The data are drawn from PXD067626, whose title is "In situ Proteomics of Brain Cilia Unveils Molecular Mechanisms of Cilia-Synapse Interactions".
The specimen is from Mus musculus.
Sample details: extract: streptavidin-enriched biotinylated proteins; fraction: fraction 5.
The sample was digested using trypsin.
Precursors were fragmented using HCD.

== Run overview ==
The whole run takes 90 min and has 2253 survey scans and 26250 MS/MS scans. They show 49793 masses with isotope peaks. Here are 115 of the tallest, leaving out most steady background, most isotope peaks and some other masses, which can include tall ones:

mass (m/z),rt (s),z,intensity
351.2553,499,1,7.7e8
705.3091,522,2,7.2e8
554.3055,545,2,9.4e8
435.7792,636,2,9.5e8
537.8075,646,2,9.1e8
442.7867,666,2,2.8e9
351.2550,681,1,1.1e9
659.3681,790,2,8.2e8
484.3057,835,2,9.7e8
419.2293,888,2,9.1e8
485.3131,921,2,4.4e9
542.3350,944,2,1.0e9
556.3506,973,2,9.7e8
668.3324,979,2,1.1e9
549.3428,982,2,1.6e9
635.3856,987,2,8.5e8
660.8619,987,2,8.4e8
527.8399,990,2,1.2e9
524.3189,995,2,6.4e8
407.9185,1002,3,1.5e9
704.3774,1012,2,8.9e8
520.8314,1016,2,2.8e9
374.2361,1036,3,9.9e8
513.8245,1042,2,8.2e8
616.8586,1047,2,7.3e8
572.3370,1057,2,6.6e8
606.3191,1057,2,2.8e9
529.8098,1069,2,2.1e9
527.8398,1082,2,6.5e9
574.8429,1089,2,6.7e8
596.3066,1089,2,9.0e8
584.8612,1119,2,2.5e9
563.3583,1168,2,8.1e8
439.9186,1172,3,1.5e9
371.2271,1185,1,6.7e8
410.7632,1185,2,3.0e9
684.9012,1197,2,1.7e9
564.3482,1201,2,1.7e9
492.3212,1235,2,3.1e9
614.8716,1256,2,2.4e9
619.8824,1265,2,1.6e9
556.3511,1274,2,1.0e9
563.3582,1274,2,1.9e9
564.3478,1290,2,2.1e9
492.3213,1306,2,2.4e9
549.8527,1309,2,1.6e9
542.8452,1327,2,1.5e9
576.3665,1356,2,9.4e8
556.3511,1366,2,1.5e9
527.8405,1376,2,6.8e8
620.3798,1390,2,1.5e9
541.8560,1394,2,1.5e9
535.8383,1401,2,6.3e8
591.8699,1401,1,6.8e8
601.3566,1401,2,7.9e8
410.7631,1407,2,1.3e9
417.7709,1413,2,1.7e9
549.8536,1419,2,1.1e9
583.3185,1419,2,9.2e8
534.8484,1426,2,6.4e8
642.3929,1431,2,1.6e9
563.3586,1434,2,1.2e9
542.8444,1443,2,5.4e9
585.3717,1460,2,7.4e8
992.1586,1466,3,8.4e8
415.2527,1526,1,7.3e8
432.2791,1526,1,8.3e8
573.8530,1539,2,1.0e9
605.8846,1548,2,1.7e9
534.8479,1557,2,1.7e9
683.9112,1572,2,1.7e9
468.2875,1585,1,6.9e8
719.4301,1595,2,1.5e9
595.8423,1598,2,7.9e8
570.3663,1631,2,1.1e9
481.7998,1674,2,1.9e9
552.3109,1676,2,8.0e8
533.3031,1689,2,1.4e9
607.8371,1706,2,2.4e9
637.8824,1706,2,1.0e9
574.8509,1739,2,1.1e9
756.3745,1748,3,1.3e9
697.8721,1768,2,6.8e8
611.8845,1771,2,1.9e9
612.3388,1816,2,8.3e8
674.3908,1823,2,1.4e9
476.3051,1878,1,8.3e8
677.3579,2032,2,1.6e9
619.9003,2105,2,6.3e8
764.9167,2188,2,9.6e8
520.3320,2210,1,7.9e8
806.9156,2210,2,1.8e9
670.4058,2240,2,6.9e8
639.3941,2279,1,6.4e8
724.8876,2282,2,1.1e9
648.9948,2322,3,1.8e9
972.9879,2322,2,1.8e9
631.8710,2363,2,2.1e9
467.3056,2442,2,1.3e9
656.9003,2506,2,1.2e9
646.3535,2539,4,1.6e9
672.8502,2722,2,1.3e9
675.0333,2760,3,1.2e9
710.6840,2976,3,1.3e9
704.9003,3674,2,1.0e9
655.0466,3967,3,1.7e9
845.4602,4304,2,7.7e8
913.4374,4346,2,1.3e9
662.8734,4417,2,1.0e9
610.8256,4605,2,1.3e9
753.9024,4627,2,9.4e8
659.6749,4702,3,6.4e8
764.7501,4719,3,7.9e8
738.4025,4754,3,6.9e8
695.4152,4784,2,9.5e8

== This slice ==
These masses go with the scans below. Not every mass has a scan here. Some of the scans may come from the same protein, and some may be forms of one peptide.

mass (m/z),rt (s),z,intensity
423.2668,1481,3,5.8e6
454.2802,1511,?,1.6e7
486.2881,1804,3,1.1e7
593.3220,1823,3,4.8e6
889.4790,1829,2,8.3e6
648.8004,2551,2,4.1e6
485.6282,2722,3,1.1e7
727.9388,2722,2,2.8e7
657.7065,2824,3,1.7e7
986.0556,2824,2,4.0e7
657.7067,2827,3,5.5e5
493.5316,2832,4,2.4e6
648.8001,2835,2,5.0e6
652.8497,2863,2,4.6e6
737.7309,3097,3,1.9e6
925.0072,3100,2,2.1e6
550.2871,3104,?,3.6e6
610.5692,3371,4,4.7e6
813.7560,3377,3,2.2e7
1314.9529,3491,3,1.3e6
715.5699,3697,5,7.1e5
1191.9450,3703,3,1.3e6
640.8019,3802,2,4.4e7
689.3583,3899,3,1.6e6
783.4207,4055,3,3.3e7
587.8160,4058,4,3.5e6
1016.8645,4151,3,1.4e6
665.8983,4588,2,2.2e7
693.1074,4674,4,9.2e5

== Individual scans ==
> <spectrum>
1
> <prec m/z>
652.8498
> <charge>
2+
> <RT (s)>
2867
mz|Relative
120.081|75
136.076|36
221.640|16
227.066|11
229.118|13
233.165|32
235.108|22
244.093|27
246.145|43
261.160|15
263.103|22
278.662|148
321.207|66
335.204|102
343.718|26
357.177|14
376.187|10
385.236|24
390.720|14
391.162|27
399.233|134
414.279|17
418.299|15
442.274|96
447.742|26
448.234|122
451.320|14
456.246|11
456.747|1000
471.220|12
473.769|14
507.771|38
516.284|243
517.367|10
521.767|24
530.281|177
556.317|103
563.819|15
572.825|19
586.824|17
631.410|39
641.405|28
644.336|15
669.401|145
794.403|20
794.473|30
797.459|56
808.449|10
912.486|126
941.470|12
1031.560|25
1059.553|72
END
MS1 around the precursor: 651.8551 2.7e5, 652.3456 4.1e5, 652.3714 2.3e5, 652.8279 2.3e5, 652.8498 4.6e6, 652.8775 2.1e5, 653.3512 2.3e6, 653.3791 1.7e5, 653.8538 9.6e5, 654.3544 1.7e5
Fragment ions: 120.081 F immonium, 229.118 y(2)-NH3, 233.165 FI-CO internal, 235.108 DF-CO internal, 244.093 QD internal, 246.145 y(2), 261.160 FI internal, 263.103 DF internal, 357.177 LQD internal, 376.187 y(3)-NH3, 390.720 b(4)-NH3^2, 391.162 QDF internal, 399.233 b(4)^2, 414.279 a(1), 442.274 b(1), 447.742 b(5)-H2O^2, 448.234 b(5)-NH3^2, 456.747 b(5)^2, 471.220 NLQD internal, 521.767 b(6)-NH3^2, 530.281 b(6)^2, 556.317 b(2), 586.824 b(7)^2, 641.405 a(3), 644.336 prec-NH3^2, 669.401 b(3), 797.459 b(4), 912.486 b(5), 1031.560 a(6), 1059.553 b(6)
What it could be:
1) [TMTpro]-HNLQDFIN	confident, 99%
Source protein: Microtubule-associated protein 1B (Map1b, P14873)

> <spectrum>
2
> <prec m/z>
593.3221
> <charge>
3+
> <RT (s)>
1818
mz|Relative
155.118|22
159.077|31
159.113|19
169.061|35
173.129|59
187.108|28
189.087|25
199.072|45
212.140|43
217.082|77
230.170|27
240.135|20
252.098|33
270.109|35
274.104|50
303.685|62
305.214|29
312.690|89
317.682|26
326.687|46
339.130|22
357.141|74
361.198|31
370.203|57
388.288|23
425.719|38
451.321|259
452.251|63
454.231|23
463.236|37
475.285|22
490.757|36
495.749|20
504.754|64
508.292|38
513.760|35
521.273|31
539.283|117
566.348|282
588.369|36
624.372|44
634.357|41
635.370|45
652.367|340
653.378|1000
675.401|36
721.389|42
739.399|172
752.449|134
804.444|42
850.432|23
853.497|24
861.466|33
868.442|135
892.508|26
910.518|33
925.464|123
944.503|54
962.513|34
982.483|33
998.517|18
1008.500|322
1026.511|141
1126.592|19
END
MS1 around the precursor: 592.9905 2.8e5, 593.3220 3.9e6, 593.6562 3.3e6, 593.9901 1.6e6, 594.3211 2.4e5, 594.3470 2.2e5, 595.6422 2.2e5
Fragment ions: 159.077 GT internal, 159.113 VS-CO internal, 187.108 VS internal, 189.087 SE-CO internal, 199.072 SE-H2O internal, 217.082 SE internal, 274.104 SEG internal, 305.214 whole tag, 451.321 y(1), 452.251 b(1), 475.285 b(2)-CH4SO, 521.273 b(2)-H2O, 539.283 b(2), 566.348 y(2), 588.369 b(3)-CH4SO, 624.372 a(3), 634.357 b(3)-H2O, 635.370 y(3)-H2O, 652.367 b(3), 653.378 y(3), 675.401 b(4)-CH4SO, 721.389 b(4)-H2O, 739.399 b(4), 752.449 y(4), 804.444 b(5)-CH4SO, 850.432 b(5)-H2O, 853.497 y(5), 861.466 b(6)-CH4SO, 868.442 b(5), 892.508 y(6)-H2O, 910.518 y(6), 925.464 b(6), 962.513 b(7)-CH4SO, 998.517 a(7), 1008.500 b(7)-H2O, 1026.511 b(7), 1126.592 y(8)
What it could be:
1) [TMTpro]-M[Oxidation]SISEGTVSDK[TMTpro]	confident, 99%
Source protein: Microtubule-associated protein 1B (Map1b, P14873)

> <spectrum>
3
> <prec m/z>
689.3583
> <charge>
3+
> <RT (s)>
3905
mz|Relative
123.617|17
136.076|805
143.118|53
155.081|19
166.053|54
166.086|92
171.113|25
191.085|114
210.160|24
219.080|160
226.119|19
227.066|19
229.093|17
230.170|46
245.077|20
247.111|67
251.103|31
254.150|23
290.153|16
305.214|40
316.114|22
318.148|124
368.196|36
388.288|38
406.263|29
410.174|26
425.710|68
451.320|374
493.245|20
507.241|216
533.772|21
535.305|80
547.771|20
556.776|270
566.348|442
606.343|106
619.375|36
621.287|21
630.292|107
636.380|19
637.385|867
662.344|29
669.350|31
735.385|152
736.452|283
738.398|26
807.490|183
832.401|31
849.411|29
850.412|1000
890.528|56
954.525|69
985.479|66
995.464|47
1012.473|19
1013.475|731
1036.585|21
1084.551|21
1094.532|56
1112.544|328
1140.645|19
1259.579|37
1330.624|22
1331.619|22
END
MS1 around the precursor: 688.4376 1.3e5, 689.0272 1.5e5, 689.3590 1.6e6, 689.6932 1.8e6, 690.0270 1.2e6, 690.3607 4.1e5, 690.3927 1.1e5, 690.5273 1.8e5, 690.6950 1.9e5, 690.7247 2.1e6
Fragment ions: 136.076 Y immonium, 143.118 AV-CO internal, 171.113 AV internal, 191.085 M[Oxidation]A-CO internal, 219.080 M[Oxidation]A internal, 227.066 ED-H2O internal, 245.077 ED internal, 247.111 VM[Oxidation] internal, 305.214 whole tag, 316.114 AED internal, 318.148 VM[Oxidation]A internal, 406.263 b(1), 410.174 YVM[Oxidation] internal, 451.320 y(1), 535.305 b(2), 566.348 y(2), 606.343 b(3), 619.375 y(3)-H2O, 637.385 y(3), 735.385 b(4), 736.452 y(4), 807.490 y(5), 832.401 b(5)-H2O, 850.412 b(5), 890.528 y(6)-CH4SO, 954.525 y(6), 985.479 a(6), 995.464 b(6)-H2O, 1013.475 b(6), 1084.551 a(7), 1094.532 b(7)-H2O, 1112.544 b(7), 1259.579 b(8), 1330.624 b(9), 1331.619 b(9)+i
What it could be:
1) [TMTpro]-TEAEDYVM[Oxidation]AVADK[TMTpro]	confident, 99%
Source protein: Microtubule-associated protein 1B (Map1b, P14873)

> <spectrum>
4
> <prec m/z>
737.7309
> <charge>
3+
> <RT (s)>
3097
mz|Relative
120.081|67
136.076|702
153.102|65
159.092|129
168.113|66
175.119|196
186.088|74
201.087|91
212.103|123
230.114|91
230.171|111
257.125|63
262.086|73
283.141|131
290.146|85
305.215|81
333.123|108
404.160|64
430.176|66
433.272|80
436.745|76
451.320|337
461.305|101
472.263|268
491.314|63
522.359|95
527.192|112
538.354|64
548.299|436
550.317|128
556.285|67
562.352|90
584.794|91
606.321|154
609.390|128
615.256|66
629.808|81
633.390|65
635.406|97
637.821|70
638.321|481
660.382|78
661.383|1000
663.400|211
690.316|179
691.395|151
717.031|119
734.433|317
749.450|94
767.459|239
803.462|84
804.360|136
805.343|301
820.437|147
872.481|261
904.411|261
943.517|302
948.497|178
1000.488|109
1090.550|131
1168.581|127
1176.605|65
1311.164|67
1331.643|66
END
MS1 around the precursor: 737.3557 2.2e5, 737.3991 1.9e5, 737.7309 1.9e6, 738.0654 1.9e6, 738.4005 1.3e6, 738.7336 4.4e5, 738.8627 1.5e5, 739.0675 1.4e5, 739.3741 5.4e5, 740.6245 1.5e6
Fragment ions: 136.076 Y immonium, 305.215 whole tag, 451.320 y(1), 461.305 b(2), 522.359 y(2), 562.352 b(3), 609.390 y(3), 663.400 a(4), 691.395 b(4), 749.450 y(5)-H2O, 767.459 y(5), 820.437 b(5), 948.497 b(6), 1168.581 b(8), 1331.643 b(9)
What it could be:
1) [TMTpro]-GVTEEQYGYLGTSAK[TMTpro]	confident, 99%
Source protein: Microtubule-associated protein 1B (Map1b, P14873)

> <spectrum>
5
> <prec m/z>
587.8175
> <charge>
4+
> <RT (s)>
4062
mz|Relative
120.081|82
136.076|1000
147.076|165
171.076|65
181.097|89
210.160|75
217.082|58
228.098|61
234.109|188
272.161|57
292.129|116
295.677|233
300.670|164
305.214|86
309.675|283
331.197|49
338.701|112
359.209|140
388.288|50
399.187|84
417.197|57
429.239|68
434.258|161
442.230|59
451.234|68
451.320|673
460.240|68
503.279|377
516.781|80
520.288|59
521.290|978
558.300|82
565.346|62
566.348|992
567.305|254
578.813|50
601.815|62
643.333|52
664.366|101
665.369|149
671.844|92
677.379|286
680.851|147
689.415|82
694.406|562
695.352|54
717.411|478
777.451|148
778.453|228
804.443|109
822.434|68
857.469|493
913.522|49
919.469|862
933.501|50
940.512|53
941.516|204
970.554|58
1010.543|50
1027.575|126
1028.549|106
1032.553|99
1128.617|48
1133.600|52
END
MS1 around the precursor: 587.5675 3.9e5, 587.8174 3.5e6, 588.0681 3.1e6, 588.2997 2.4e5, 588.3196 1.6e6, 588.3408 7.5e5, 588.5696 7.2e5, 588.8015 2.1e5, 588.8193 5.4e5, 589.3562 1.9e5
Fragment ions: 136.076 Y immonium, 272.161 TGL internal, 292.129 YQ internal, 305.214 whole tag, 338.701 y(3)-H2O^2, 399.187 PVSD internal, 417.197 SDLT internal, 429.239 y(4)^2, 434.258 b(1), 451.320 y(1), 503.279 b(2)-H2O, 521.290 b(2), 566.348 y(2), 677.379 y(3)-NH3, 689.415 a(4), 694.406 y(3), 717.411 b(4), 804.443 b(5), 857.469 y(4), 919.469 b(6), 970.554 y(5), 1010.543 y(6)-NH3, 1027.575 y(6), 1032.553 b(7), 1128.617 y(7), 1133.600 b(8)
What it could be:
1) [TMTpro]-ESPVSDLTSTGLYQDK[TMTpro]	confident, 99%
Source protein: Microtubule-associated protein 1B (Map1b, P14873)

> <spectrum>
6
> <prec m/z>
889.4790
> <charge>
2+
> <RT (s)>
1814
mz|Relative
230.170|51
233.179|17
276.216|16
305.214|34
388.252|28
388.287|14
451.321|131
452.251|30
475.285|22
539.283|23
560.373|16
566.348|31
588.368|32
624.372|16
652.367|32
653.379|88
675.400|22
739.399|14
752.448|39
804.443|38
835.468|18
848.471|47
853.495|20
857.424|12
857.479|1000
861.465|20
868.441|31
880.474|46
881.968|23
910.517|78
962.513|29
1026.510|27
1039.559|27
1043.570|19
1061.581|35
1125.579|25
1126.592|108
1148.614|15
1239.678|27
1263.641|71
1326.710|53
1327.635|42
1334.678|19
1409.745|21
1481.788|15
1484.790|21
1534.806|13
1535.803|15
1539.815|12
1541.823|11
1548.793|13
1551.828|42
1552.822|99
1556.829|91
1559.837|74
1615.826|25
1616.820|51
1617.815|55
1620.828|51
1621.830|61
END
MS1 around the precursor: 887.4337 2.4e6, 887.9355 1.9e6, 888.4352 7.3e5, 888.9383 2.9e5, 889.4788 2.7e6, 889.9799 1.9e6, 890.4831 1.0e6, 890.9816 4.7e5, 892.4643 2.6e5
The same neutral mass as scan 2, at another charge and at about the same time. Recurring here: that scan's b(7), y(1), y(2), y(3), y(4), y(5), y(6) and y(8).
Fragment ions: 305.214 whole tag, 451.321 y(1), 452.251 b(1), 475.285 b(2)-CH4SO, 539.283 b(2), 566.348 y(2), 588.368 b(3)-CH4SO, 624.372 a(3), 652.367 b(3), 653.379 y(3), 675.400 b(4)-CH4SO, 739.399 b(4), 752.448 y(4), 804.443 b(5)-CH4SO, 853.495 y(5), 857.479 prec-CH4SO^2, 861.465 b(6)-CH4SO, 868.441 b(5), 880.474 prec-H2O^2, 910.517 y(6), 962.513 b(7)-CH4SO, 1026.510 b(7), 1039.559 y(7), 1061.581 b(8)-CH4SO, 1125.579 b(8), 1126.592 y(8), 1148.614 b(9)-CH4SO, 1239.678 y(9), 1263.641 b(10)-CH4SO, 1326.710 y(10), 1327.635 b(10)
What it could be:
1) [TMTpro]-M[Oxidation]SISEGTVSDK[TMTpro]	confident, 99%
Source protein: Microtubule-associated protein 1B (Map1b, P14873)

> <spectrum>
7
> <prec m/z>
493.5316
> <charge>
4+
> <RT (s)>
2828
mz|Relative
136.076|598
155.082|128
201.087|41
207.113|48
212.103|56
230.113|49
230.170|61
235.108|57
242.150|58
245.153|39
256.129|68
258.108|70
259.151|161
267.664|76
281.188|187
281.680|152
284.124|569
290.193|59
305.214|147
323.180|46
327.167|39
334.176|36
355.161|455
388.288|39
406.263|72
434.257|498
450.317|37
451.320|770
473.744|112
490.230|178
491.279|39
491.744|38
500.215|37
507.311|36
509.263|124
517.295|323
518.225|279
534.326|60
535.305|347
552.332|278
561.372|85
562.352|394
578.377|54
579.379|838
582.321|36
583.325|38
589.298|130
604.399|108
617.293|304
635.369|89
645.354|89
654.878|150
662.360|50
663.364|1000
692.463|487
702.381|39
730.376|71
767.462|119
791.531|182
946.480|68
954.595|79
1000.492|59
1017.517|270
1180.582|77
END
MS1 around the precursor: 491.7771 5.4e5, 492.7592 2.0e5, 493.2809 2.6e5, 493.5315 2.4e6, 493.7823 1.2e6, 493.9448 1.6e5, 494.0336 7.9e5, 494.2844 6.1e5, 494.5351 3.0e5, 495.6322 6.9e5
Fragment ions: 136.076 Y immonium, 155.082 PG internal, 201.087 EA internal, 207.113 AY-CO internal, 212.103 TQ-H2O internal, 230.113 TQ internal, 235.108 AY internal, 242.150 IQ internal, 258.108 GEA internal, 281.680 y(2)-NH3^2, 284.124 PGE internal, 290.193 y(2)^2, 305.214 whole tag, 327.167 TQP internal, 334.176 AYV internal, 355.161 PGEA internal, 406.263 a(1), 434.257 b(1), 451.320 y(1), 507.311 a(2), 517.295 b(2)-H2O, 518.225 PGEAY internal, 535.305 b(2), 561.372 y(2)-H2O, 562.352 y(2)-NH3, 579.379 y(2), 617.293 PGEAYV internal, 635.369 a(3), 645.354 b(3)-H2O, 654.878 y(9)^2, 663.364 b(3), 692.463 y(3), 791.531 y(4), 946.480 b(6), 954.595 y(5), 1000.492 b(7)-NH3, 1017.517 b(7), 1180.582 b(8)
What it could be:
1) [TMTpro]-ETQPGEAYVIQK[TMTpro]	confident, 99%
Source protein: Microtubule-associated protein 1B (Map1b, P14873)

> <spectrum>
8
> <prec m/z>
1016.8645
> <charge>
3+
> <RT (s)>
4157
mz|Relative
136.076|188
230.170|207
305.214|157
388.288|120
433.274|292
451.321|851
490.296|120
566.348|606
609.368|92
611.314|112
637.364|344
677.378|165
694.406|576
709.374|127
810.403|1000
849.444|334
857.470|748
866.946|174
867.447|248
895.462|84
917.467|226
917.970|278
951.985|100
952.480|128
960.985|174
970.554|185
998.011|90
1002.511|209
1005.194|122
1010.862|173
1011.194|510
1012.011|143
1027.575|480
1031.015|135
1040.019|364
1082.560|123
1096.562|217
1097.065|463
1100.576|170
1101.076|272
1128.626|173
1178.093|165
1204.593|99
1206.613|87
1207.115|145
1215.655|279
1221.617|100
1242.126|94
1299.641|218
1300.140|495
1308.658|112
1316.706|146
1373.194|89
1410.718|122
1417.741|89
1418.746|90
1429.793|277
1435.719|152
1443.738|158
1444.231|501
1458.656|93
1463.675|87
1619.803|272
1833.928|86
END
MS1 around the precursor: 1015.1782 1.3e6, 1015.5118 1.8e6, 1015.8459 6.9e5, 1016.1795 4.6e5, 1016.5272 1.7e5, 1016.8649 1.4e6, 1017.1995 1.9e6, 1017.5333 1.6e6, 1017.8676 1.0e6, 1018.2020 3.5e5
Against scan 5, this peptide measures about 700.33 Da heavier. Recurring here: that scan's y(1), y(2), y(3), y(4), y(5), y(6) and y(7). Shifted by that mass: that scan's b(2) to 1221.617 (b(8) here), b(4) to 1417.741 (b(10) here), b(6) to 1619.803 (b(12) here), b(8) to 1833.928 (b(14) here).
Fragment ions: 136.076 Y immonium, 305.214 whole tag, 433.274 b(1), 451.321 y(1), 490.296 b(2), 566.348 y(2), 609.368 a(3), 611.314 b(8)^2, 637.364 b(3), 677.378 y(3)-NH3, 694.406 y(3), 709.374 b(10)^2, 810.403 b(12)^2, 849.444 b(5), 857.470 y(4), 866.946 b(13)^2, 867.447 b(13)^2+i, 917.467 b(14)^2, 917.970 b(14)^2+i, 951.985 b(15)-H2O^2, 952.480 b(15)-NH3^2, 960.985 b(15)^2, 970.554 y(5), 1002.511 b(16)-H2O^2, 1010.862 prec-H2O^3, 1011.194 prec-NH3^3, 1027.575 y(6), 1031.015 b(17)-H2O^2, 1040.019 b(17)^2, 1096.562 b(18)^2, 1097.065 b(18)^2+i, 1100.576 y(17)^2, 1101.076 y(17)^2+i, 1128.626 y(7), 1178.093 b(19)^2, 1204.593 b(8)-NH3, 1206.613 y(19)^2, 1207.115 y(19)^2+i, 1215.655 y(8), 1221.617 b(8), 1242.126 b(20)^2, 1299.641 b(21)^2, 1300.140 y(21)-NH3^2, 1308.658 y(21)^2, 1316.706 y(9), 1417.741 b(10), 1418.746 b(10)+i, 1429.793 y(10), 1619.803 b(12), 1833.928 b(14)
What it could be:
1) [TMTpro]-QGFPDRESPVSDLTSTGLYQDK[TMTpro]	confident, 99%
Source protein: Microtubule-associated protein 1B (Map1b, P14873)

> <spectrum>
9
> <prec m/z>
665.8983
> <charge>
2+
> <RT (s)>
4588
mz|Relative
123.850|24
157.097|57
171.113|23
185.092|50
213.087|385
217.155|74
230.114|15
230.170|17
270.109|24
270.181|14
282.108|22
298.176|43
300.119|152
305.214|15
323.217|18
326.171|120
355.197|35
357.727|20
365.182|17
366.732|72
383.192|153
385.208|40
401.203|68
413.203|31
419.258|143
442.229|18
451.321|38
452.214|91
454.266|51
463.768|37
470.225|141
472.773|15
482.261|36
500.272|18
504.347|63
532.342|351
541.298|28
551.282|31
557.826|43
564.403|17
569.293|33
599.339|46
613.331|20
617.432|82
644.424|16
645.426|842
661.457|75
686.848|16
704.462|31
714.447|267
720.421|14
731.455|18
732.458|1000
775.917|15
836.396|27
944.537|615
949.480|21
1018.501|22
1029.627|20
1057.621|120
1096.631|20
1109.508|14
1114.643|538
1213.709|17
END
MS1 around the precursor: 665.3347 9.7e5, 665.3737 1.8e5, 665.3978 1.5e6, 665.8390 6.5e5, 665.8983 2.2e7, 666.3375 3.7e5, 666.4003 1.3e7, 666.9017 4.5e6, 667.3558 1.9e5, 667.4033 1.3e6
Fragment ions: 157.097 GV internal, 171.113 LG internal, 185.092 SP internal, 213.087 PD internal, 217.155 y(2), 270.181 LGV internal, 282.108 SPD-H2O internal, 298.176 ISP internal, 300.119 SPD internal, 305.214 whole tag, 326.171 PDL internal, 383.192 PDLG internal, 385.208 DLGV internal, 413.203 ISPD internal, 419.258 b(1), 482.261 PDLGV internal, 504.347 a(2), 532.342 b(2), 599.339 y(6), 617.432 a(3), 645.426 b(3), 704.462 a(4), 714.447 b(4)-H2O, 732.458 b(4), 944.537 b(6), 1029.627 a(7), 1057.621 b(7), 1096.631 b(8)-H2O, 1114.643 b(8), 1213.709 b(9)
What it could be:
1) [TMTpro]-NLISPDLGVV	confident, 99%
Source protein: Microtubule-associated protein 1B (Map1b, P14873)

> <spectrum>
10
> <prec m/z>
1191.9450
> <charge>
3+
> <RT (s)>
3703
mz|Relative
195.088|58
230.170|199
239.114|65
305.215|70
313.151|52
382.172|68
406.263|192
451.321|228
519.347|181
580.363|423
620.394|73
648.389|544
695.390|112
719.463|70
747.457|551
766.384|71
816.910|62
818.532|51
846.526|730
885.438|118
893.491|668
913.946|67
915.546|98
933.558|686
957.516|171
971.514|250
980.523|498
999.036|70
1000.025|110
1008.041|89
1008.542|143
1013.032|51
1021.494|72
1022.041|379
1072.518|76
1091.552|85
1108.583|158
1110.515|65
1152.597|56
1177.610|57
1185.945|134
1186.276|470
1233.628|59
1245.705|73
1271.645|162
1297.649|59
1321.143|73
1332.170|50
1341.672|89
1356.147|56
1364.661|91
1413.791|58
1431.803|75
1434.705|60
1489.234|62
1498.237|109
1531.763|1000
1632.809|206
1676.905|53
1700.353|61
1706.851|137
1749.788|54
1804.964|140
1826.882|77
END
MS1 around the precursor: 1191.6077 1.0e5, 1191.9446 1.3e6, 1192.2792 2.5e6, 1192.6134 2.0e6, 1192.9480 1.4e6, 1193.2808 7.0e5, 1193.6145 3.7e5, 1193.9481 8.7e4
Fragment ions: 195.088 GH internal, 239.114 HT internal, 305.215 whole tag, 313.151 PSQ internal, 406.263 b(1), 451.321 y(1), 519.347 b(2), 580.363 y(2), 620.394 a(3), 648.389 b(3), 695.390 y(3), 719.463 a(4), 747.457 b(4), 766.384 y(10)^2, 816.910 y(11)^2, 818.532 a(5), 846.526 b(5), 885.438 y(12)^2, 893.491 y(5), 913.946 y(13)^2, 915.546 b(6)-H2O, 933.558 b(6), 971.514 b(17)^2, 980.523 y(6), 1013.032 b(18)-H2O^2, 1021.494 y(16)^2, 1022.041 b(18)^2, 1091.552 y(7)-NH3, 1108.583 y(7), 1185.945 prec-H2O^3, 1186.276 prec-NH3^3, 1233.628 b(21)^2, 1245.705 b(9), 1271.645 y(8), 1297.649 b(22)^2, 1321.143 y(22)^2, 1332.170 b(23)-H2O^2, 1356.147 y(23)-NH3^2, 1364.661 y(23)^2, 1413.791 b(11)-H2O, 1431.803 b(11), 1434.705 y(9), 1489.234 b(26)-NH3^2, 1531.763 y(10), 1632.809 y(11), 1676.905 b(14), 1804.964 b(16), 1826.882 y(13)
What it could be:
1) [TMTpro]-TLEVVSPSQSVTGSAGHTPYYQSPTDEK[TMTpro]	confident, 99%
Source protein: Microtubule-associated protein 1B (Map1b, P14873)

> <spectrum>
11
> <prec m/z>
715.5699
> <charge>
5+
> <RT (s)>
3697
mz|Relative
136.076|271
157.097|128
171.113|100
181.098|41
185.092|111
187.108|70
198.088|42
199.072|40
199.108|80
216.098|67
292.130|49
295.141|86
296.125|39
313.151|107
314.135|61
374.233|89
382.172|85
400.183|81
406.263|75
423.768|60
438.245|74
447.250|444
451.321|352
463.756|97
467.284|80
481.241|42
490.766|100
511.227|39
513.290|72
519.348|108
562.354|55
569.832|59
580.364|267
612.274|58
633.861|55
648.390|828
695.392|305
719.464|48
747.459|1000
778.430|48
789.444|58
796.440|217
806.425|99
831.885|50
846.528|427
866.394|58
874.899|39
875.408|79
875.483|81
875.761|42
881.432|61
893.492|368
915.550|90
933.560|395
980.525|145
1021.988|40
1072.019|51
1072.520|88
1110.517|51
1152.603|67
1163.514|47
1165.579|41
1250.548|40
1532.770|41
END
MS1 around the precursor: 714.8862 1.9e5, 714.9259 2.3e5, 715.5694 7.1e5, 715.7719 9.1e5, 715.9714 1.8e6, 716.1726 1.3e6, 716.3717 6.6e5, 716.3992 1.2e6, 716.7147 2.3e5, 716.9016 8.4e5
The same neutral mass as scan 10, at another charge and at about the same time. Recurring here: scan 10's b(4), b(5), b(6), y(1), y(2), y(3), y(5) and y(6).
Fragment ions: 136.076 Y immonium, 157.097 SP-CO internal, 171.113 TP-CO internal, 181.098 TP-H2O internal, 185.092 SP internal, 187.108 VS internal, 198.088 SQ-H2O internal, 199.108 TP internal, 216.098 SQ internal, 292.130 YQ internal, 295.141 PSQ-H2O internal, 296.125 PTD-H2O internal, 313.151 PSQ internal, 314.135 PTD internal, 400.183 SPSQ internal, 406.263 b(1), 438.245 y(5)-H2O^2, 447.250 y(5)^2, 451.321 y(1), 490.766 y(6)^2, 519.348 b(2), 562.354 y(2)-H2O, 580.364 y(2), 648.390 b(3), 695.392 y(3), 719.464 a(4), 747.459 b(4), 778.430 y(4)-H2O, 796.440 y(4), 846.528 b(5), 875.483 y(5)-H2O, 893.492 y(5), 915.550 b(6)-H2O, 933.560 b(6), 980.525 y(6), 1072.019 y(17)^2, 1072.520 y(17)^2+i
What it could be:
1) [TMTpro]-TLEVVSPSQSVTGSAGHTPYYQSPTDEK[TMTpro]	fairly confident, 90%
Source protein: Microtubule-associated protein 1B (Map1b, P14873)

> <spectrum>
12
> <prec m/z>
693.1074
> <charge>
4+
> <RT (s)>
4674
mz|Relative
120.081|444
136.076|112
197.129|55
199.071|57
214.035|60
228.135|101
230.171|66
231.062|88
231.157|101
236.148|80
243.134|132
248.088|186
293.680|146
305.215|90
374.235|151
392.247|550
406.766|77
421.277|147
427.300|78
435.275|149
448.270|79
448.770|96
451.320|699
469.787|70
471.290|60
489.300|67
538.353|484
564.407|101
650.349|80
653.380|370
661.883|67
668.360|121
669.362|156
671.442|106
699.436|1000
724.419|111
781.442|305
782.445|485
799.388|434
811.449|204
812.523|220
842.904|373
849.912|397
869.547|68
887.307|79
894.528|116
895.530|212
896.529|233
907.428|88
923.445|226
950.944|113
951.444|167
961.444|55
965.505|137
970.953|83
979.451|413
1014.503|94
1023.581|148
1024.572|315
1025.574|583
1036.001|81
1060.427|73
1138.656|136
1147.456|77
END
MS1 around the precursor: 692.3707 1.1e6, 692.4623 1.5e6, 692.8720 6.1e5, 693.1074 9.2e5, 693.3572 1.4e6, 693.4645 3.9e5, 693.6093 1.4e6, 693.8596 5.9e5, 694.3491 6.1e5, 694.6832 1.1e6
Fragment ions: 120.081 F immonium, 136.076 Y immonium, 305.215 whole tag, 392.247 b(1), 451.320 y(1), 471.290 b(2)-H2O, 489.300 b(2), 538.353 y(2), 653.380 y(3), 671.442 a(4), 699.436 b(4), 724.419 y(4), 799.388 y(11)^2, 811.449 y(5), 812.523 b(5), 842.904 y(12)^2, 869.547 b(6), 907.428 y(13)^2, 950.944 y(14)^2, 951.444 y(14)^2+i, 979.451 y(15)^2, 1036.001 y(16)^2
What it could be:
1) [TMTpro]-SPPLLGSESPYEDFLSADSK[TMTpro] + a sodium ion in place of a proton (+21.982 Da) (site open)	fairly confident, 90%
Source protein: Microtubule-associated protein 1B (Map1b, P14873)

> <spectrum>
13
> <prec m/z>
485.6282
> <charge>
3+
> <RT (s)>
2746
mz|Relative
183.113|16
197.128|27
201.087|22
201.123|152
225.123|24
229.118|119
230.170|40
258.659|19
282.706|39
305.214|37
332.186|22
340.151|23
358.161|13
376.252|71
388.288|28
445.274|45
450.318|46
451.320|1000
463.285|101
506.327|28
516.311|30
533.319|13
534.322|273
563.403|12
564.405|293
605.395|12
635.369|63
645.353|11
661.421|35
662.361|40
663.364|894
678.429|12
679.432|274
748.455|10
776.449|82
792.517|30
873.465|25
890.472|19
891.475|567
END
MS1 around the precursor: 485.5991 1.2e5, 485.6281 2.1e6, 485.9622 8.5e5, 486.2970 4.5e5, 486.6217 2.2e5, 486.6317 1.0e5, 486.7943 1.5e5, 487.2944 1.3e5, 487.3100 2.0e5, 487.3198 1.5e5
Fragment ions: 201.087 AE internal, 201.123 LD-CO internal, 229.118 LD internal, 282.706 y(2)^2, 305.214 whole tag, 340.151 ELD-H2O internal, 358.161 ELD internal, 376.252 b(1), 445.274 b(2)-H2O, 451.320 y(1), 463.285 b(2), 506.327 a(3), 516.311 b(3)-H2O, 534.322 b(3), 564.405 y(2), 635.369 a(4), 645.353 b(4)-H2O, 661.421 y(3)-H2O, 663.364 b(4), 679.432 y(3), 748.455 a(5), 776.449 b(5), 792.517 y(4), 873.465 b(6)-H2O, 891.475 b(6)
What it could be:
1) [TMTpro]-ASAELDIK[TMTpro]	confident, 99%
Source protein: Microtubule-associated protein 1B (Map1b, P14873)

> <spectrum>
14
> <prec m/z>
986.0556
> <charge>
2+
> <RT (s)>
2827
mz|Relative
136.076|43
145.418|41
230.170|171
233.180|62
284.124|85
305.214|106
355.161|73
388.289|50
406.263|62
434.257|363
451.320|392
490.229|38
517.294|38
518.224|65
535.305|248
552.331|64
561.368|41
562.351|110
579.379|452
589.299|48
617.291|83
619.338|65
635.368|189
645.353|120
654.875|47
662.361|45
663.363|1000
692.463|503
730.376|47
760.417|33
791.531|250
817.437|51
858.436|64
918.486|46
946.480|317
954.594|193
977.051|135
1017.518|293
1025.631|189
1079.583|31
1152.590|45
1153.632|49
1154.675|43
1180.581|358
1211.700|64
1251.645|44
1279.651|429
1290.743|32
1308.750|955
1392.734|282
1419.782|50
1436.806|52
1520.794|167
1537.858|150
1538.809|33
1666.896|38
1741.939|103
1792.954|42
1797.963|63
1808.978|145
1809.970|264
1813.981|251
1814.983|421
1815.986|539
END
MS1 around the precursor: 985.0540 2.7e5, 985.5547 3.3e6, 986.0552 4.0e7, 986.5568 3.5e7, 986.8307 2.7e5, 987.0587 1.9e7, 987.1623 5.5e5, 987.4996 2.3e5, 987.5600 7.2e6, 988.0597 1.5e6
Same neutral mass as scan 7, in a different charge state and at about the same time. Shared peaks include scan 7's b(7), b(8), y(1), y(2), y(3), y(4), y(5) and y(9)^2.
Fragment ions: 136.076 Y immonium, 284.124 PGE internal, 305.214 whole tag, 355.161 PGEA internal, 406.263 a(1), 434.257 b(1), 451.320 y(1), 517.294 b(2)-H2O, 518.224 PGEAY internal, 535.305 b(2), 561.368 y(2)-H2O, 562.351 y(2)-NH3, 579.379 y(2), 617.291 PGEAYV internal, 635.368 a(3), 645.353 b(3)-H2O, 654.875 y(9)^2, 663.363 b(3), 692.463 y(3), 760.417 b(4), 791.531 y(4), 817.437 b(5), 918.486 a(6), 946.480 b(6), 954.594 y(5), 977.051 prec-H2O^2, 1017.518 b(7), 1025.631 y(6), 1152.590 a(8), 1154.675 y(7), 1180.581 b(8), 1211.700 y(8), 1279.651 b(9), 1290.743 y(9)-H2O, 1308.750 y(9), 1392.734 b(10), 1419.782 y(10)-NH3, 1436.806 y(10), 1520.794 b(11), 1537.858 y(11)
What it could be:
1) [TMTpro]-ETQPGEAYVIQK[TMTpro]	confident, 99%
Source protein: Microtubule-associated protein 1B (Map1b, P14873)

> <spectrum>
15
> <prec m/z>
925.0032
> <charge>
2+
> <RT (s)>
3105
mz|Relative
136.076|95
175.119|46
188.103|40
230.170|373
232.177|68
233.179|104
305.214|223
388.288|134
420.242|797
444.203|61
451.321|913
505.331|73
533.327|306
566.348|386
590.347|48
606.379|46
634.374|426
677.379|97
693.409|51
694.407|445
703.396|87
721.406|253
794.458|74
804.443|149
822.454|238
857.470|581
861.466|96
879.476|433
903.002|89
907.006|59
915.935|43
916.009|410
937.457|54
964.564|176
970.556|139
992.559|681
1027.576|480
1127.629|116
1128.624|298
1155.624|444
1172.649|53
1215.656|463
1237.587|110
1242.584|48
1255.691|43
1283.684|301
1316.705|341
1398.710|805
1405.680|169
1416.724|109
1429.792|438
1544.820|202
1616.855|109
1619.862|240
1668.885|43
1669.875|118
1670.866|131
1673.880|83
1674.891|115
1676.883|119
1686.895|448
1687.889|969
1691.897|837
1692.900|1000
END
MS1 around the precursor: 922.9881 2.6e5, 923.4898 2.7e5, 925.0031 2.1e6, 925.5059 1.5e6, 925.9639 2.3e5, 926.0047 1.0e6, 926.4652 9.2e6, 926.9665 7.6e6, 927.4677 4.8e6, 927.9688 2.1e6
Compared with scan 5, the neutral mass is about 499.25 Da lighter. Recurring here: scan 5's y(1), y(2), y(3), y(4), y(5), y(6) and y(7).
Fragment ions: 136.076 Y immonium, 305.214 whole tag, 420.242 b(1), 451.321 y(1), 505.331 a(2), 533.327 b(2), 566.348 y(2), 606.379 a(3), 634.374 b(3), 677.379 y(3)-NH3, 693.409 a(4), 694.407 y(3), 703.396 b(4)-H2O, 721.406 b(4), 794.458 a(5), 804.443 b(5)-H2O, 822.454 b(5), 857.470 y(4), 861.466 b(6)-H2O, 879.476 b(6), 916.009 prec-H2O^2, 964.564 a(7), 970.556 y(5), 992.559 b(7), 1027.576 y(6), 1127.629 a(8), 1128.624 y(7), 1155.624 b(8), 1215.656 y(8), 1255.691 a(9), 1283.684 b(9), 1316.705 y(9), 1398.710 b(10), 1429.792 y(10)
What it could be:
1) [TMTpro]-DLTSTGLYQDK[TMTpro]	fairly confident, 90%
Source protein: Microtubule-associated protein 1B (Map1b, P14873)

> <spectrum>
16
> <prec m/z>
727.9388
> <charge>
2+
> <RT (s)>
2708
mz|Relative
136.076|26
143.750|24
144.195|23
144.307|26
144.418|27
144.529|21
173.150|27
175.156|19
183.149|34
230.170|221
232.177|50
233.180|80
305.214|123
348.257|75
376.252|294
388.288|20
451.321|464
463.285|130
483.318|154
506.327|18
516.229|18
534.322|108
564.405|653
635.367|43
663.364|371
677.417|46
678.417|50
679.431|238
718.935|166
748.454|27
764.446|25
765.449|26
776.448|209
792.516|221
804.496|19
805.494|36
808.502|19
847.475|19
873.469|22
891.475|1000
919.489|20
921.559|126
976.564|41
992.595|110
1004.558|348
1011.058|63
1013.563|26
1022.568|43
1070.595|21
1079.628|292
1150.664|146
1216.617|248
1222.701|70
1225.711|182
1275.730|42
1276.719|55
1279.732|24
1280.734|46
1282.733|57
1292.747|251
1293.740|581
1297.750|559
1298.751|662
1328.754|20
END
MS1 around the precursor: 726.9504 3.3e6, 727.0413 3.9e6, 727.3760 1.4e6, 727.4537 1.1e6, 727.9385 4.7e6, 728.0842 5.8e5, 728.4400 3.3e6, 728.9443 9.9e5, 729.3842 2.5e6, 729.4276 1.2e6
The same neutral mass as scan 13, in a different charge state. Shared peaks include scan 13's b(3), b(4), b(5), b(6), y(1), y(2), y(3) and y(4).
Fragment ions: 305.214 whole tag, 348.257 a(1), 376.252 b(1), 451.321 y(1), 463.285 b(2), 506.327 a(3), 534.322 b(3), 564.405 y(2), 635.367 a(4), 663.364 b(4), 679.431 y(3), 718.935 prec-H2O^2, 748.454 a(5), 776.448 b(5), 792.516 y(4), 873.469 b(6)-H2O, 891.475 b(6), 921.559 y(5), 976.564 a(7), 992.595 y(6), 1004.558 b(7), 1079.628 y(7)
What it could be:
1) [TMTpro]-ASAELDIK[TMTpro]	confident, 99%
Source protein: Microtubule-associated protein 1B (Map1b, P14873)

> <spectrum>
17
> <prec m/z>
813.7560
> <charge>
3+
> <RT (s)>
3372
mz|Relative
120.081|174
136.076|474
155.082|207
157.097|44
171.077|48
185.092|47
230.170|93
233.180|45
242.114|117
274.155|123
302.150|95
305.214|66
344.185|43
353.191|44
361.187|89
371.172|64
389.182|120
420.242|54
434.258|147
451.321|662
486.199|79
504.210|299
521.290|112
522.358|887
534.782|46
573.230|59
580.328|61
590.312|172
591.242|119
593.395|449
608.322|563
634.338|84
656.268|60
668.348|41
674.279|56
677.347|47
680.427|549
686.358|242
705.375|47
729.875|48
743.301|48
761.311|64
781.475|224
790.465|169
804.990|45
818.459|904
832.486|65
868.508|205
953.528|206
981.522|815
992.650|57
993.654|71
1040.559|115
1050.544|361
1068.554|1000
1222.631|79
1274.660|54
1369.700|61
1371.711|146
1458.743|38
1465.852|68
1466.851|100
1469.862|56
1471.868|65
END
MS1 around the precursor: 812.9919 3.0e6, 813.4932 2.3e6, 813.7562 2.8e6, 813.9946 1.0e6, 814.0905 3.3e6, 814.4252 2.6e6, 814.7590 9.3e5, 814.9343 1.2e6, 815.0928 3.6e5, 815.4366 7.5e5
Fragment ions: 120.081 F immonium, 136.076 Y immonium, 155.082 PG internal, 157.097 SP-CO internal, 185.092 SP internal, 242.114 SPG internal, 302.150 PGF internal, 305.214 whole tag, 389.182 SPGF internal, 434.258 b(1), 451.321 y(1), 504.210 PGFSD internal, 521.290 b(2), 522.358 y(2), 580.328 a(3), 590.312 b(3)-H2O, 591.242 PGFSDS internal, 593.395 y(3), 608.322 b(3), 677.347 y(11)-H2O^2, 680.427 y(4), 686.358 y(11)^2, 705.375 b(4), 729.875 y(12)^2, 781.475 y(5), 790.465 a(5), 818.459 b(5), 868.508 y(6), 953.528 a(6), 981.522 b(6), 1040.559 a(7), 1050.544 b(7)-H2O, 1068.554 b(7), 1222.631 b(9), 1274.660 y(10), 1369.700 b(10), 1371.711 y(11), 1458.743 y(12)
What it could be:
1) [TMTpro]-ESSPLYSPGFSDSTSAAK[TMTpro]	confident, 99%
Source protein: Microtubule-associated protein 1B (Map1b, P14873)

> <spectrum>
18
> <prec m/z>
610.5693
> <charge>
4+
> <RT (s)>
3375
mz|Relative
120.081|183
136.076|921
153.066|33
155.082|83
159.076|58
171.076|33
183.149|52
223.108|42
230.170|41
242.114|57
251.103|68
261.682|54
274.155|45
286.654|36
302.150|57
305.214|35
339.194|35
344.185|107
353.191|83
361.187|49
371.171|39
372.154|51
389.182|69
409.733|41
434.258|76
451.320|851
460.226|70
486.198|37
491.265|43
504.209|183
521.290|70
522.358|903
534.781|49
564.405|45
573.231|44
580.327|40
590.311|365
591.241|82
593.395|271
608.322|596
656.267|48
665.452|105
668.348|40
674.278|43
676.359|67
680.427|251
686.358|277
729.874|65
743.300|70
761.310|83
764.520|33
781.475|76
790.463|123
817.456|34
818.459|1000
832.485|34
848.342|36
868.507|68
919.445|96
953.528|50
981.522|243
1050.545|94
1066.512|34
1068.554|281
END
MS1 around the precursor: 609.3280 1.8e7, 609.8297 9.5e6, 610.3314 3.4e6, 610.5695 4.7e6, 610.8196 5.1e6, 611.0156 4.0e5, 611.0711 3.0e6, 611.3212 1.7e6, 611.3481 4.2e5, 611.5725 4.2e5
The same neutral mass as scan 17, at another charge and at about the same time. The peaks in common include scan 17's y(1), y(2), y(3), y(4), y(5), y(6), y(11)^2 and y(12)^2.
Fragment ions: 120.081 F immonium, 136.076 Y immonium, 155.082 PG internal, 159.076 SA internal, 223.108 YS-CO internal, 242.114 SPG internal, 251.103 YS internal, 261.682 y(2)^2, 302.150 PGF internal, 305.214 whole tag, 389.182 SPGF internal, 434.258 b(1), 451.320 y(1), 504.209 PGFSD internal, 521.290 b(2), 522.358 y(2), 580.327 a(3), 590.311 b(3)-H2O, 591.241 PGFSDS internal, 593.395 y(3), 608.322 b(3), 680.427 y(4), 686.358 y(11)^2, 729.874 y(12)^2, 781.475 y(5), 790.463 a(5), 818.459 b(5), 868.507 y(6), 953.528 a(6), 981.522 b(6), 1050.545 b(7)-H2O, 1068.554 b(7)
What it could be:
1) [TMTpro]-ESSPLYSPGFSDSTSAAK[TMTpro]	confident, 99%
Source protein: Microtubule-associated protein 1B (Map1b, P14873)

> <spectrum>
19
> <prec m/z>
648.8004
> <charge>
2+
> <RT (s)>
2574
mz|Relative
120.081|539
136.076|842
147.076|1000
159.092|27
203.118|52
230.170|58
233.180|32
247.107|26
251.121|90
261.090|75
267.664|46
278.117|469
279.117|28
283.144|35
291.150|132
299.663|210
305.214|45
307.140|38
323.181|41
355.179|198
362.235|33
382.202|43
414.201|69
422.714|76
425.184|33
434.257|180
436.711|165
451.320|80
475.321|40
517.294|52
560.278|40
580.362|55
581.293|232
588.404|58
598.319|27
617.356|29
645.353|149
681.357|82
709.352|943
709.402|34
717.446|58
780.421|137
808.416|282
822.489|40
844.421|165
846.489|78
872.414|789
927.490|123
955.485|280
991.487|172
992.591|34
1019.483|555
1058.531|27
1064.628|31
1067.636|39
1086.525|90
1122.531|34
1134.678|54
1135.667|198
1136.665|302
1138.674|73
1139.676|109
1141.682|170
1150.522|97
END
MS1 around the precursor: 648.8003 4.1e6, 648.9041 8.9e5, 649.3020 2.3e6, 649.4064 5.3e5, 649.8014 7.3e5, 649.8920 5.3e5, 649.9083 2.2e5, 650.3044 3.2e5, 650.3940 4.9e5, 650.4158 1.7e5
Fragment ions: 120.081 F immonium, 136.076 Y immonium, 147.076 y(1), 251.121 FM-CO internal, 261.090 y(2)-NH3, 278.117 y(2), 279.117 FM internal, 305.214 whole tag, 425.184 y(3), 434.257 b(1), 517.294 b(2)-CH4SO, 581.293 b(2), 645.353 b(3)-CH4SO, 681.357 a(3), 709.352 b(3), 808.416 b(4)-CH4SO, 844.421 a(4), 872.414 b(4), 955.485 b(5)-CH4SO, 991.487 a(5), 1019.483 b(5), 1086.525 b(6)-CH4SO, 1122.531 a(6), 1150.522 b(6)
What it could be:
1) [TMTpro]-EM[Oxidation]QYFMQ	confident, 99%
Source protein: Microtubule-associated protein 1B (Map1b, P14873)

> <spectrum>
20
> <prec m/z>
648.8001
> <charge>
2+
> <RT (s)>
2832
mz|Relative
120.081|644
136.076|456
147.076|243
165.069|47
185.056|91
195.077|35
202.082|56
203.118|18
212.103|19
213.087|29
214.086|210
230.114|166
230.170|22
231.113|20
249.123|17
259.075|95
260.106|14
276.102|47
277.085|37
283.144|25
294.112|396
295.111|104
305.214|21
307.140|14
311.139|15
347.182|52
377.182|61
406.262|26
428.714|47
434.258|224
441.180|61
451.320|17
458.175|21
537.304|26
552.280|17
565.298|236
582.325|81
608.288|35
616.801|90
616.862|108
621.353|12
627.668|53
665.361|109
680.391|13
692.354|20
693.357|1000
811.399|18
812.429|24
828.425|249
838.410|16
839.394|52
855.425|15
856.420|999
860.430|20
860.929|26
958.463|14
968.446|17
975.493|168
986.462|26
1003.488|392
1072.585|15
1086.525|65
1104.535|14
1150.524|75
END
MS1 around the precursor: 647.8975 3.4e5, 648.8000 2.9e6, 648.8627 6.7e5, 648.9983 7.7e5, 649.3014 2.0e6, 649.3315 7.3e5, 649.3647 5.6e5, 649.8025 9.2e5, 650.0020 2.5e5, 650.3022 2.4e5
Same precursor as scan 19, but 4 min later. A modification may sit on another residue here, which would move the fragments between the two sites. Recurring here: that scan's b(1), b(6) and y(1).
Fragment ions: 120.081 F immonium, 136.076 Y immonium, 147.076 y(1), 230.114 y(2)-CH4SO, 260.106 MQ internal, 276.102 y(2)-H2O, 277.085 y(2)-NH3, 283.144 YF-CO internal, 294.112 y(2), 295.111 FM[Oxidation] internal, 305.214 whole tag, 311.139 YF internal, 377.182 y(3)-CH4SO, 406.262 a(1), 434.258 b(1), 441.180 y(3), 458.175 YFM[Oxidation] internal, 537.304 a(2), 565.298 b(2), 616.801 prec-CH4SO^2, 665.361 a(3), 693.357 b(3), 828.425 a(4), 838.410 b(4)-H2O, 839.394 b(4)-NH3, 856.420 b(4), 975.493 a(5), 986.462 b(5)-NH3, 1003.488 b(5), 1086.525 b(6)-CH4SO, 1150.524 b(6)
What it could be:
1) [TMTpro]-EMQYFM[Oxidation]Q	confident, 99%
Source protein: Microtubule-associated protein 1B (Map1b, P14873)

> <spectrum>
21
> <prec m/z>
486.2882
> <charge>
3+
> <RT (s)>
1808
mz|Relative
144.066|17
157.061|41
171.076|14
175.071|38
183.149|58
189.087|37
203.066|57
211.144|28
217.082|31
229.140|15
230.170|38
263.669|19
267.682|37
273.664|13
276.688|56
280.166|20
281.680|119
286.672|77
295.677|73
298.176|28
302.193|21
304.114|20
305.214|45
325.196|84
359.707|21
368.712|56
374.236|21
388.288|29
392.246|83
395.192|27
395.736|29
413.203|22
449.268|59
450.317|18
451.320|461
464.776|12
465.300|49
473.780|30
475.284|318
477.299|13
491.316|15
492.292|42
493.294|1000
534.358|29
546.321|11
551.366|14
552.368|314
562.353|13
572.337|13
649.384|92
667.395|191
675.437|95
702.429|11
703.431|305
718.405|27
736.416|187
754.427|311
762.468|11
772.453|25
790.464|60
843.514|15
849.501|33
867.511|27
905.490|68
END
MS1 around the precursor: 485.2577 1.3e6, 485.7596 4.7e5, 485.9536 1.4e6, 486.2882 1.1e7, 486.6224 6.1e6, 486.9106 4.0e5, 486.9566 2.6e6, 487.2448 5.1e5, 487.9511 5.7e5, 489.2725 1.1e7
Fragment ions: 175.071 SD-CO internal, 183.149 PL-CO internal, 189.087 DT-CO internal, 203.066 SD internal, 211.144 PL internal, 217.082 DT internal, 267.682 y(2)-H2O^2, 276.688 y(2)^2, 280.166 PLS-H2O internal, 298.176 PLS internal, 304.114 SDT internal, 305.214 whole tag, 325.196 y(3)-H2O^2, 368.712 y(4)-H2O^2, 392.246 b(1), 413.203 PLSD internal, 451.320 y(1), 465.300 a(2), 473.780 y(6)-H2O^2, 475.284 b(2)-H2O, 493.294 b(2), 534.358 y(2)-H2O, 552.368 y(2), 562.353 a(3), 572.337 b(3)-H2O, 649.384 y(3)-H2O, 667.395 y(3), 675.437 a(4), 703.431 b(4), 736.416 y(4)-H2O, 754.427 y(4), 762.468 a(5), 772.453 b(5)-H2O, 790.464 b(5), 849.501 y(5)-H2O, 867.511 y(5), 905.490 b(6)
What it could be:
1) [TMTpro]-STPLSDTK[TMTpro]	confident, 99%
Source protein: Microtubule-associated protein 1B (Map1b, P14873)

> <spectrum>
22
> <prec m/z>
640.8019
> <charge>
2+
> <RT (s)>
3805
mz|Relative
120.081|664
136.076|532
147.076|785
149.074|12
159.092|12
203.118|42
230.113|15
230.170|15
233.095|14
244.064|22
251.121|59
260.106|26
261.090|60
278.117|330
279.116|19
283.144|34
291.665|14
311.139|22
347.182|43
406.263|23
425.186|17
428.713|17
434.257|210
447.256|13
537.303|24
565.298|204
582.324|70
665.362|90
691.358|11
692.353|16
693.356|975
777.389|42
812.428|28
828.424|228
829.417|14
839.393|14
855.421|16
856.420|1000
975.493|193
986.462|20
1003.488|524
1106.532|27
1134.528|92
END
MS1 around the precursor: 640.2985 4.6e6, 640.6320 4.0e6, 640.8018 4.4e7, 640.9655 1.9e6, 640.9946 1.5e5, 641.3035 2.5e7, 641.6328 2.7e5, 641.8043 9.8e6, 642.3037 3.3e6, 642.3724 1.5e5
Compared with scan 20, this peptide measures about 16.00 Da lighter. Shared peaks include scan 20's b(1), b(2), b(3), b(4), b(5) and y(1). Shifted by that mass: that scan's b(6) to 1134.528, y(2) to 278.117, y(3) to 425.186.
Fragment ions: 120.081 F immonium, 136.076 Y immonium, 147.076 y(1), 251.121 FM-CO internal, 260.106 y(2)-H2O, 261.090 y(2)-NH3, 278.117 y(2), 279.116 FM internal, 283.144 YF-CO internal, 311.139 YF internal, 406.263 a(1), 425.186 y(3), 434.257 b(1), 537.303 a(2), 565.298 b(2), 665.362 a(3), 693.356 b(3), 828.424 a(4), 839.393 b(4)-NH3, 856.420 b(4), 975.493 a(5), 986.462 b(5)-NH3, 1003.488 b(5), 1106.532 a(6), 1134.528 b(6)
What it could be:
1) [TMTpro]-EMQYFMQ	confident, 99%
Source protein: Microtubule-associated protein 1B (Map1b, P14873)

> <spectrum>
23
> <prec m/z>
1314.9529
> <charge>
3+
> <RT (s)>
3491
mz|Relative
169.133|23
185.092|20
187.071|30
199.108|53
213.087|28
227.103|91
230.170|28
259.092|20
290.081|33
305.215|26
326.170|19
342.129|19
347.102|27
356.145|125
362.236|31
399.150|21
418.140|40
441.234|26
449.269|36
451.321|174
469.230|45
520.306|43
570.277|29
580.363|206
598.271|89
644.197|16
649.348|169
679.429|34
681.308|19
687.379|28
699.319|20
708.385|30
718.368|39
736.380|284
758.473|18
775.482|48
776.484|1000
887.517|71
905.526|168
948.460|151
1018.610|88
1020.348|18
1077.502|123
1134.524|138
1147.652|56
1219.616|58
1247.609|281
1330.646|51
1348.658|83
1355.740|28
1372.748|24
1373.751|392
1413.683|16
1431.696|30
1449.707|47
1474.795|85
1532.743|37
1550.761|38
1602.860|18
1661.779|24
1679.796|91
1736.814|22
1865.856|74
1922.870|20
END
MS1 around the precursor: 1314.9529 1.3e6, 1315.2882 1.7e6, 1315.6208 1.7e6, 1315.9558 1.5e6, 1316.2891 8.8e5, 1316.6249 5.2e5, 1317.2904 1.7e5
Fragment ions: 185.092 SP internal, 187.071 EG internal, 199.108 TP internal, 213.087 PD internal, 227.103 PE internal, 259.092 EE internal, 290.081 EC[Carbamidomethyl] internal, 305.215 whole tag, 326.170 EPV internal, 342.129 PDE internal, 347.102 GEC[Carbamidomethyl] internal, 356.145 PEE internal, 362.236 b(1), 399.150 PDEG internal, 418.140 C[Carbamidomethyl]EQ internal, 449.269 b(2), 451.321 y(1), 469.230 PEEL internal, 520.306 b(3), 580.363 y(2), 598.271 PEELE internal, 649.348 b(4), 679.429 y(3), 687.379 y(9)^2, 708.385 a(5), 718.368 b(5)-H2O, 736.380 b(5), 758.473 y(4)-H2O, 776.484 y(4), 887.517 y(5)-H2O, 905.526 y(5), 948.460 b(7), 1018.610 y(6), 1077.502 b(8), 1134.524 b(9), 1147.652 y(7), 1219.616 a(10), 1247.609 b(10), 1330.646 b(11)-H2O, 1348.658 b(11), 1355.740 y(9)-H2O, 1373.751 y(9), 1431.696 b(12)-H2O, 1449.707 b(12), 1474.795 y(10), 1532.743 b(13)-H2O, 1550.761 b(13), 1602.860 y(11), 1661.779 b(14)-H2O, 1679.796 b(14), 1736.814 b(15), 1865.856 b(16), 1922.870 b(17)
What it could be:
1) [TMTpro]-GSAESPDEGITTTEGEGEC[Carbamidomethyl]EQTPEELEPVEK[TMTpro]	confident, 99%
Source protein: Microtubule-associated protein 1B (Map1b, P14873)

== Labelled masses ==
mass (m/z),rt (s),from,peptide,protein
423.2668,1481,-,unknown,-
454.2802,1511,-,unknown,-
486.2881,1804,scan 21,[TMTpro]-STPLSDTK[TMTpro],Map1b
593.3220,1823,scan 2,[TMTpro]-M[Oxidation]SISEGTVSDK[TMTpro],Map1b
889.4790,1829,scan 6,[TMTpro]-M[Oxidation]SISEGTVSDK[TMTpro],Map1b
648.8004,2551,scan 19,[TMTpro]-EM[Oxidation]QYFMQ,Map1b
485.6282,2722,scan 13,[TMTpro]-ASAELDIK[TMTpro],Map1b
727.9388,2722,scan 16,[TMTpro]-ASAELDIK[TMTpro],Map1b
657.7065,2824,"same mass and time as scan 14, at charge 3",[TMTpro]-ETQPGEAYVIQK[TMTpro],Map1b
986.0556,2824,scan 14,[TMTpro]-ETQPGEAYVIQK[TMTpro],Map1b
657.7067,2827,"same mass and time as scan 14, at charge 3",[TMTpro]-ETQPGEAYVIQK[TMTpro],Map1b
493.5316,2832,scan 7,[TMTpro]-ETQPGEAYVIQK[TMTpro],Map1b
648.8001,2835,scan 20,[TMTpro]-EMQYFM[Oxidation]Q,Map1b
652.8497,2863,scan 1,[TMTpro]-HNLQDFIN,Map1b
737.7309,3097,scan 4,[TMTpro]-GVTEEQYGYLGTSAK[TMTpro],Map1b
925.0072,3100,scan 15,[TMTpro]-DLTSTGLYQDK[TMTpro],Map1b
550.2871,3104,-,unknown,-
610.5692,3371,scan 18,[TMTpro]-ESSPLYSPGFSDSTSAAK[TMTpro],Map1b
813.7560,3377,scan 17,[TMTpro]-ESSPLYSPGFSDSTSAAK[TMTpro],Map1b
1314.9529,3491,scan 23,[TMTpro]-GSAESPDEGITTTEGEGEC[Carbamidomethyl]EQTPEELEPVEK[TMTpro],Map1b
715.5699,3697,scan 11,[TMTpro]-TLEVVSPSQSVTGSAGHTPYYQSPTDEK[TMTpro],Map1b
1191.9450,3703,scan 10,[TMTpro]-TLEVVSPSQSVTGSAGHTPYYQSPTDEK[TMTpro],Map1b
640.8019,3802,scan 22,[TMTpro]-EMQYFMQ,Map1b
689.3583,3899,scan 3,[TMTpro]-TEAEDYVM[Oxidation]AVADK[TMTpro],Map1b
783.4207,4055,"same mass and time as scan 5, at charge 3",[TMTpro]-ESPVSDLTSTGLYQDK[TMTpro],Map1b
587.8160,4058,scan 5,[TMTpro]-ESPVSDLTSTGLYQDK[TMTpro],Map1b
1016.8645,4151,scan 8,[TMTpro]-QGFPDRESPVSDLTSTGLYQDK[TMTpro],Map1b
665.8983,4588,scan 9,[TMTpro]-NLISPDLGVV,Map1b
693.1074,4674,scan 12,"[TMTpro]-SPPLLGSESPYEDFLSADSK[TMTpro] and a sodium ion in place of a proton (+21.982 Da), position not fixed by the fragments",Map1b

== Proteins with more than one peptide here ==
- Scans 1, 2, 3, 4, 5, 6, 7, 8, 9, 10, 11, 12, 13, 14, 15, 16, 17, 18, 19, 20, 21, 22 and 23: 16 peptides of Microtubule-associated protein 1B (Map1b, P14873). These scans cover residues 204-211, 348-357, 433-439, 740-747, 866-877, 884-914, 1036-1048, 1053-1067, 1232-1239, 1312-1339, 1395-1414, 1431-1452, 1515-1525 and 1787-1804 of its 2464 residues.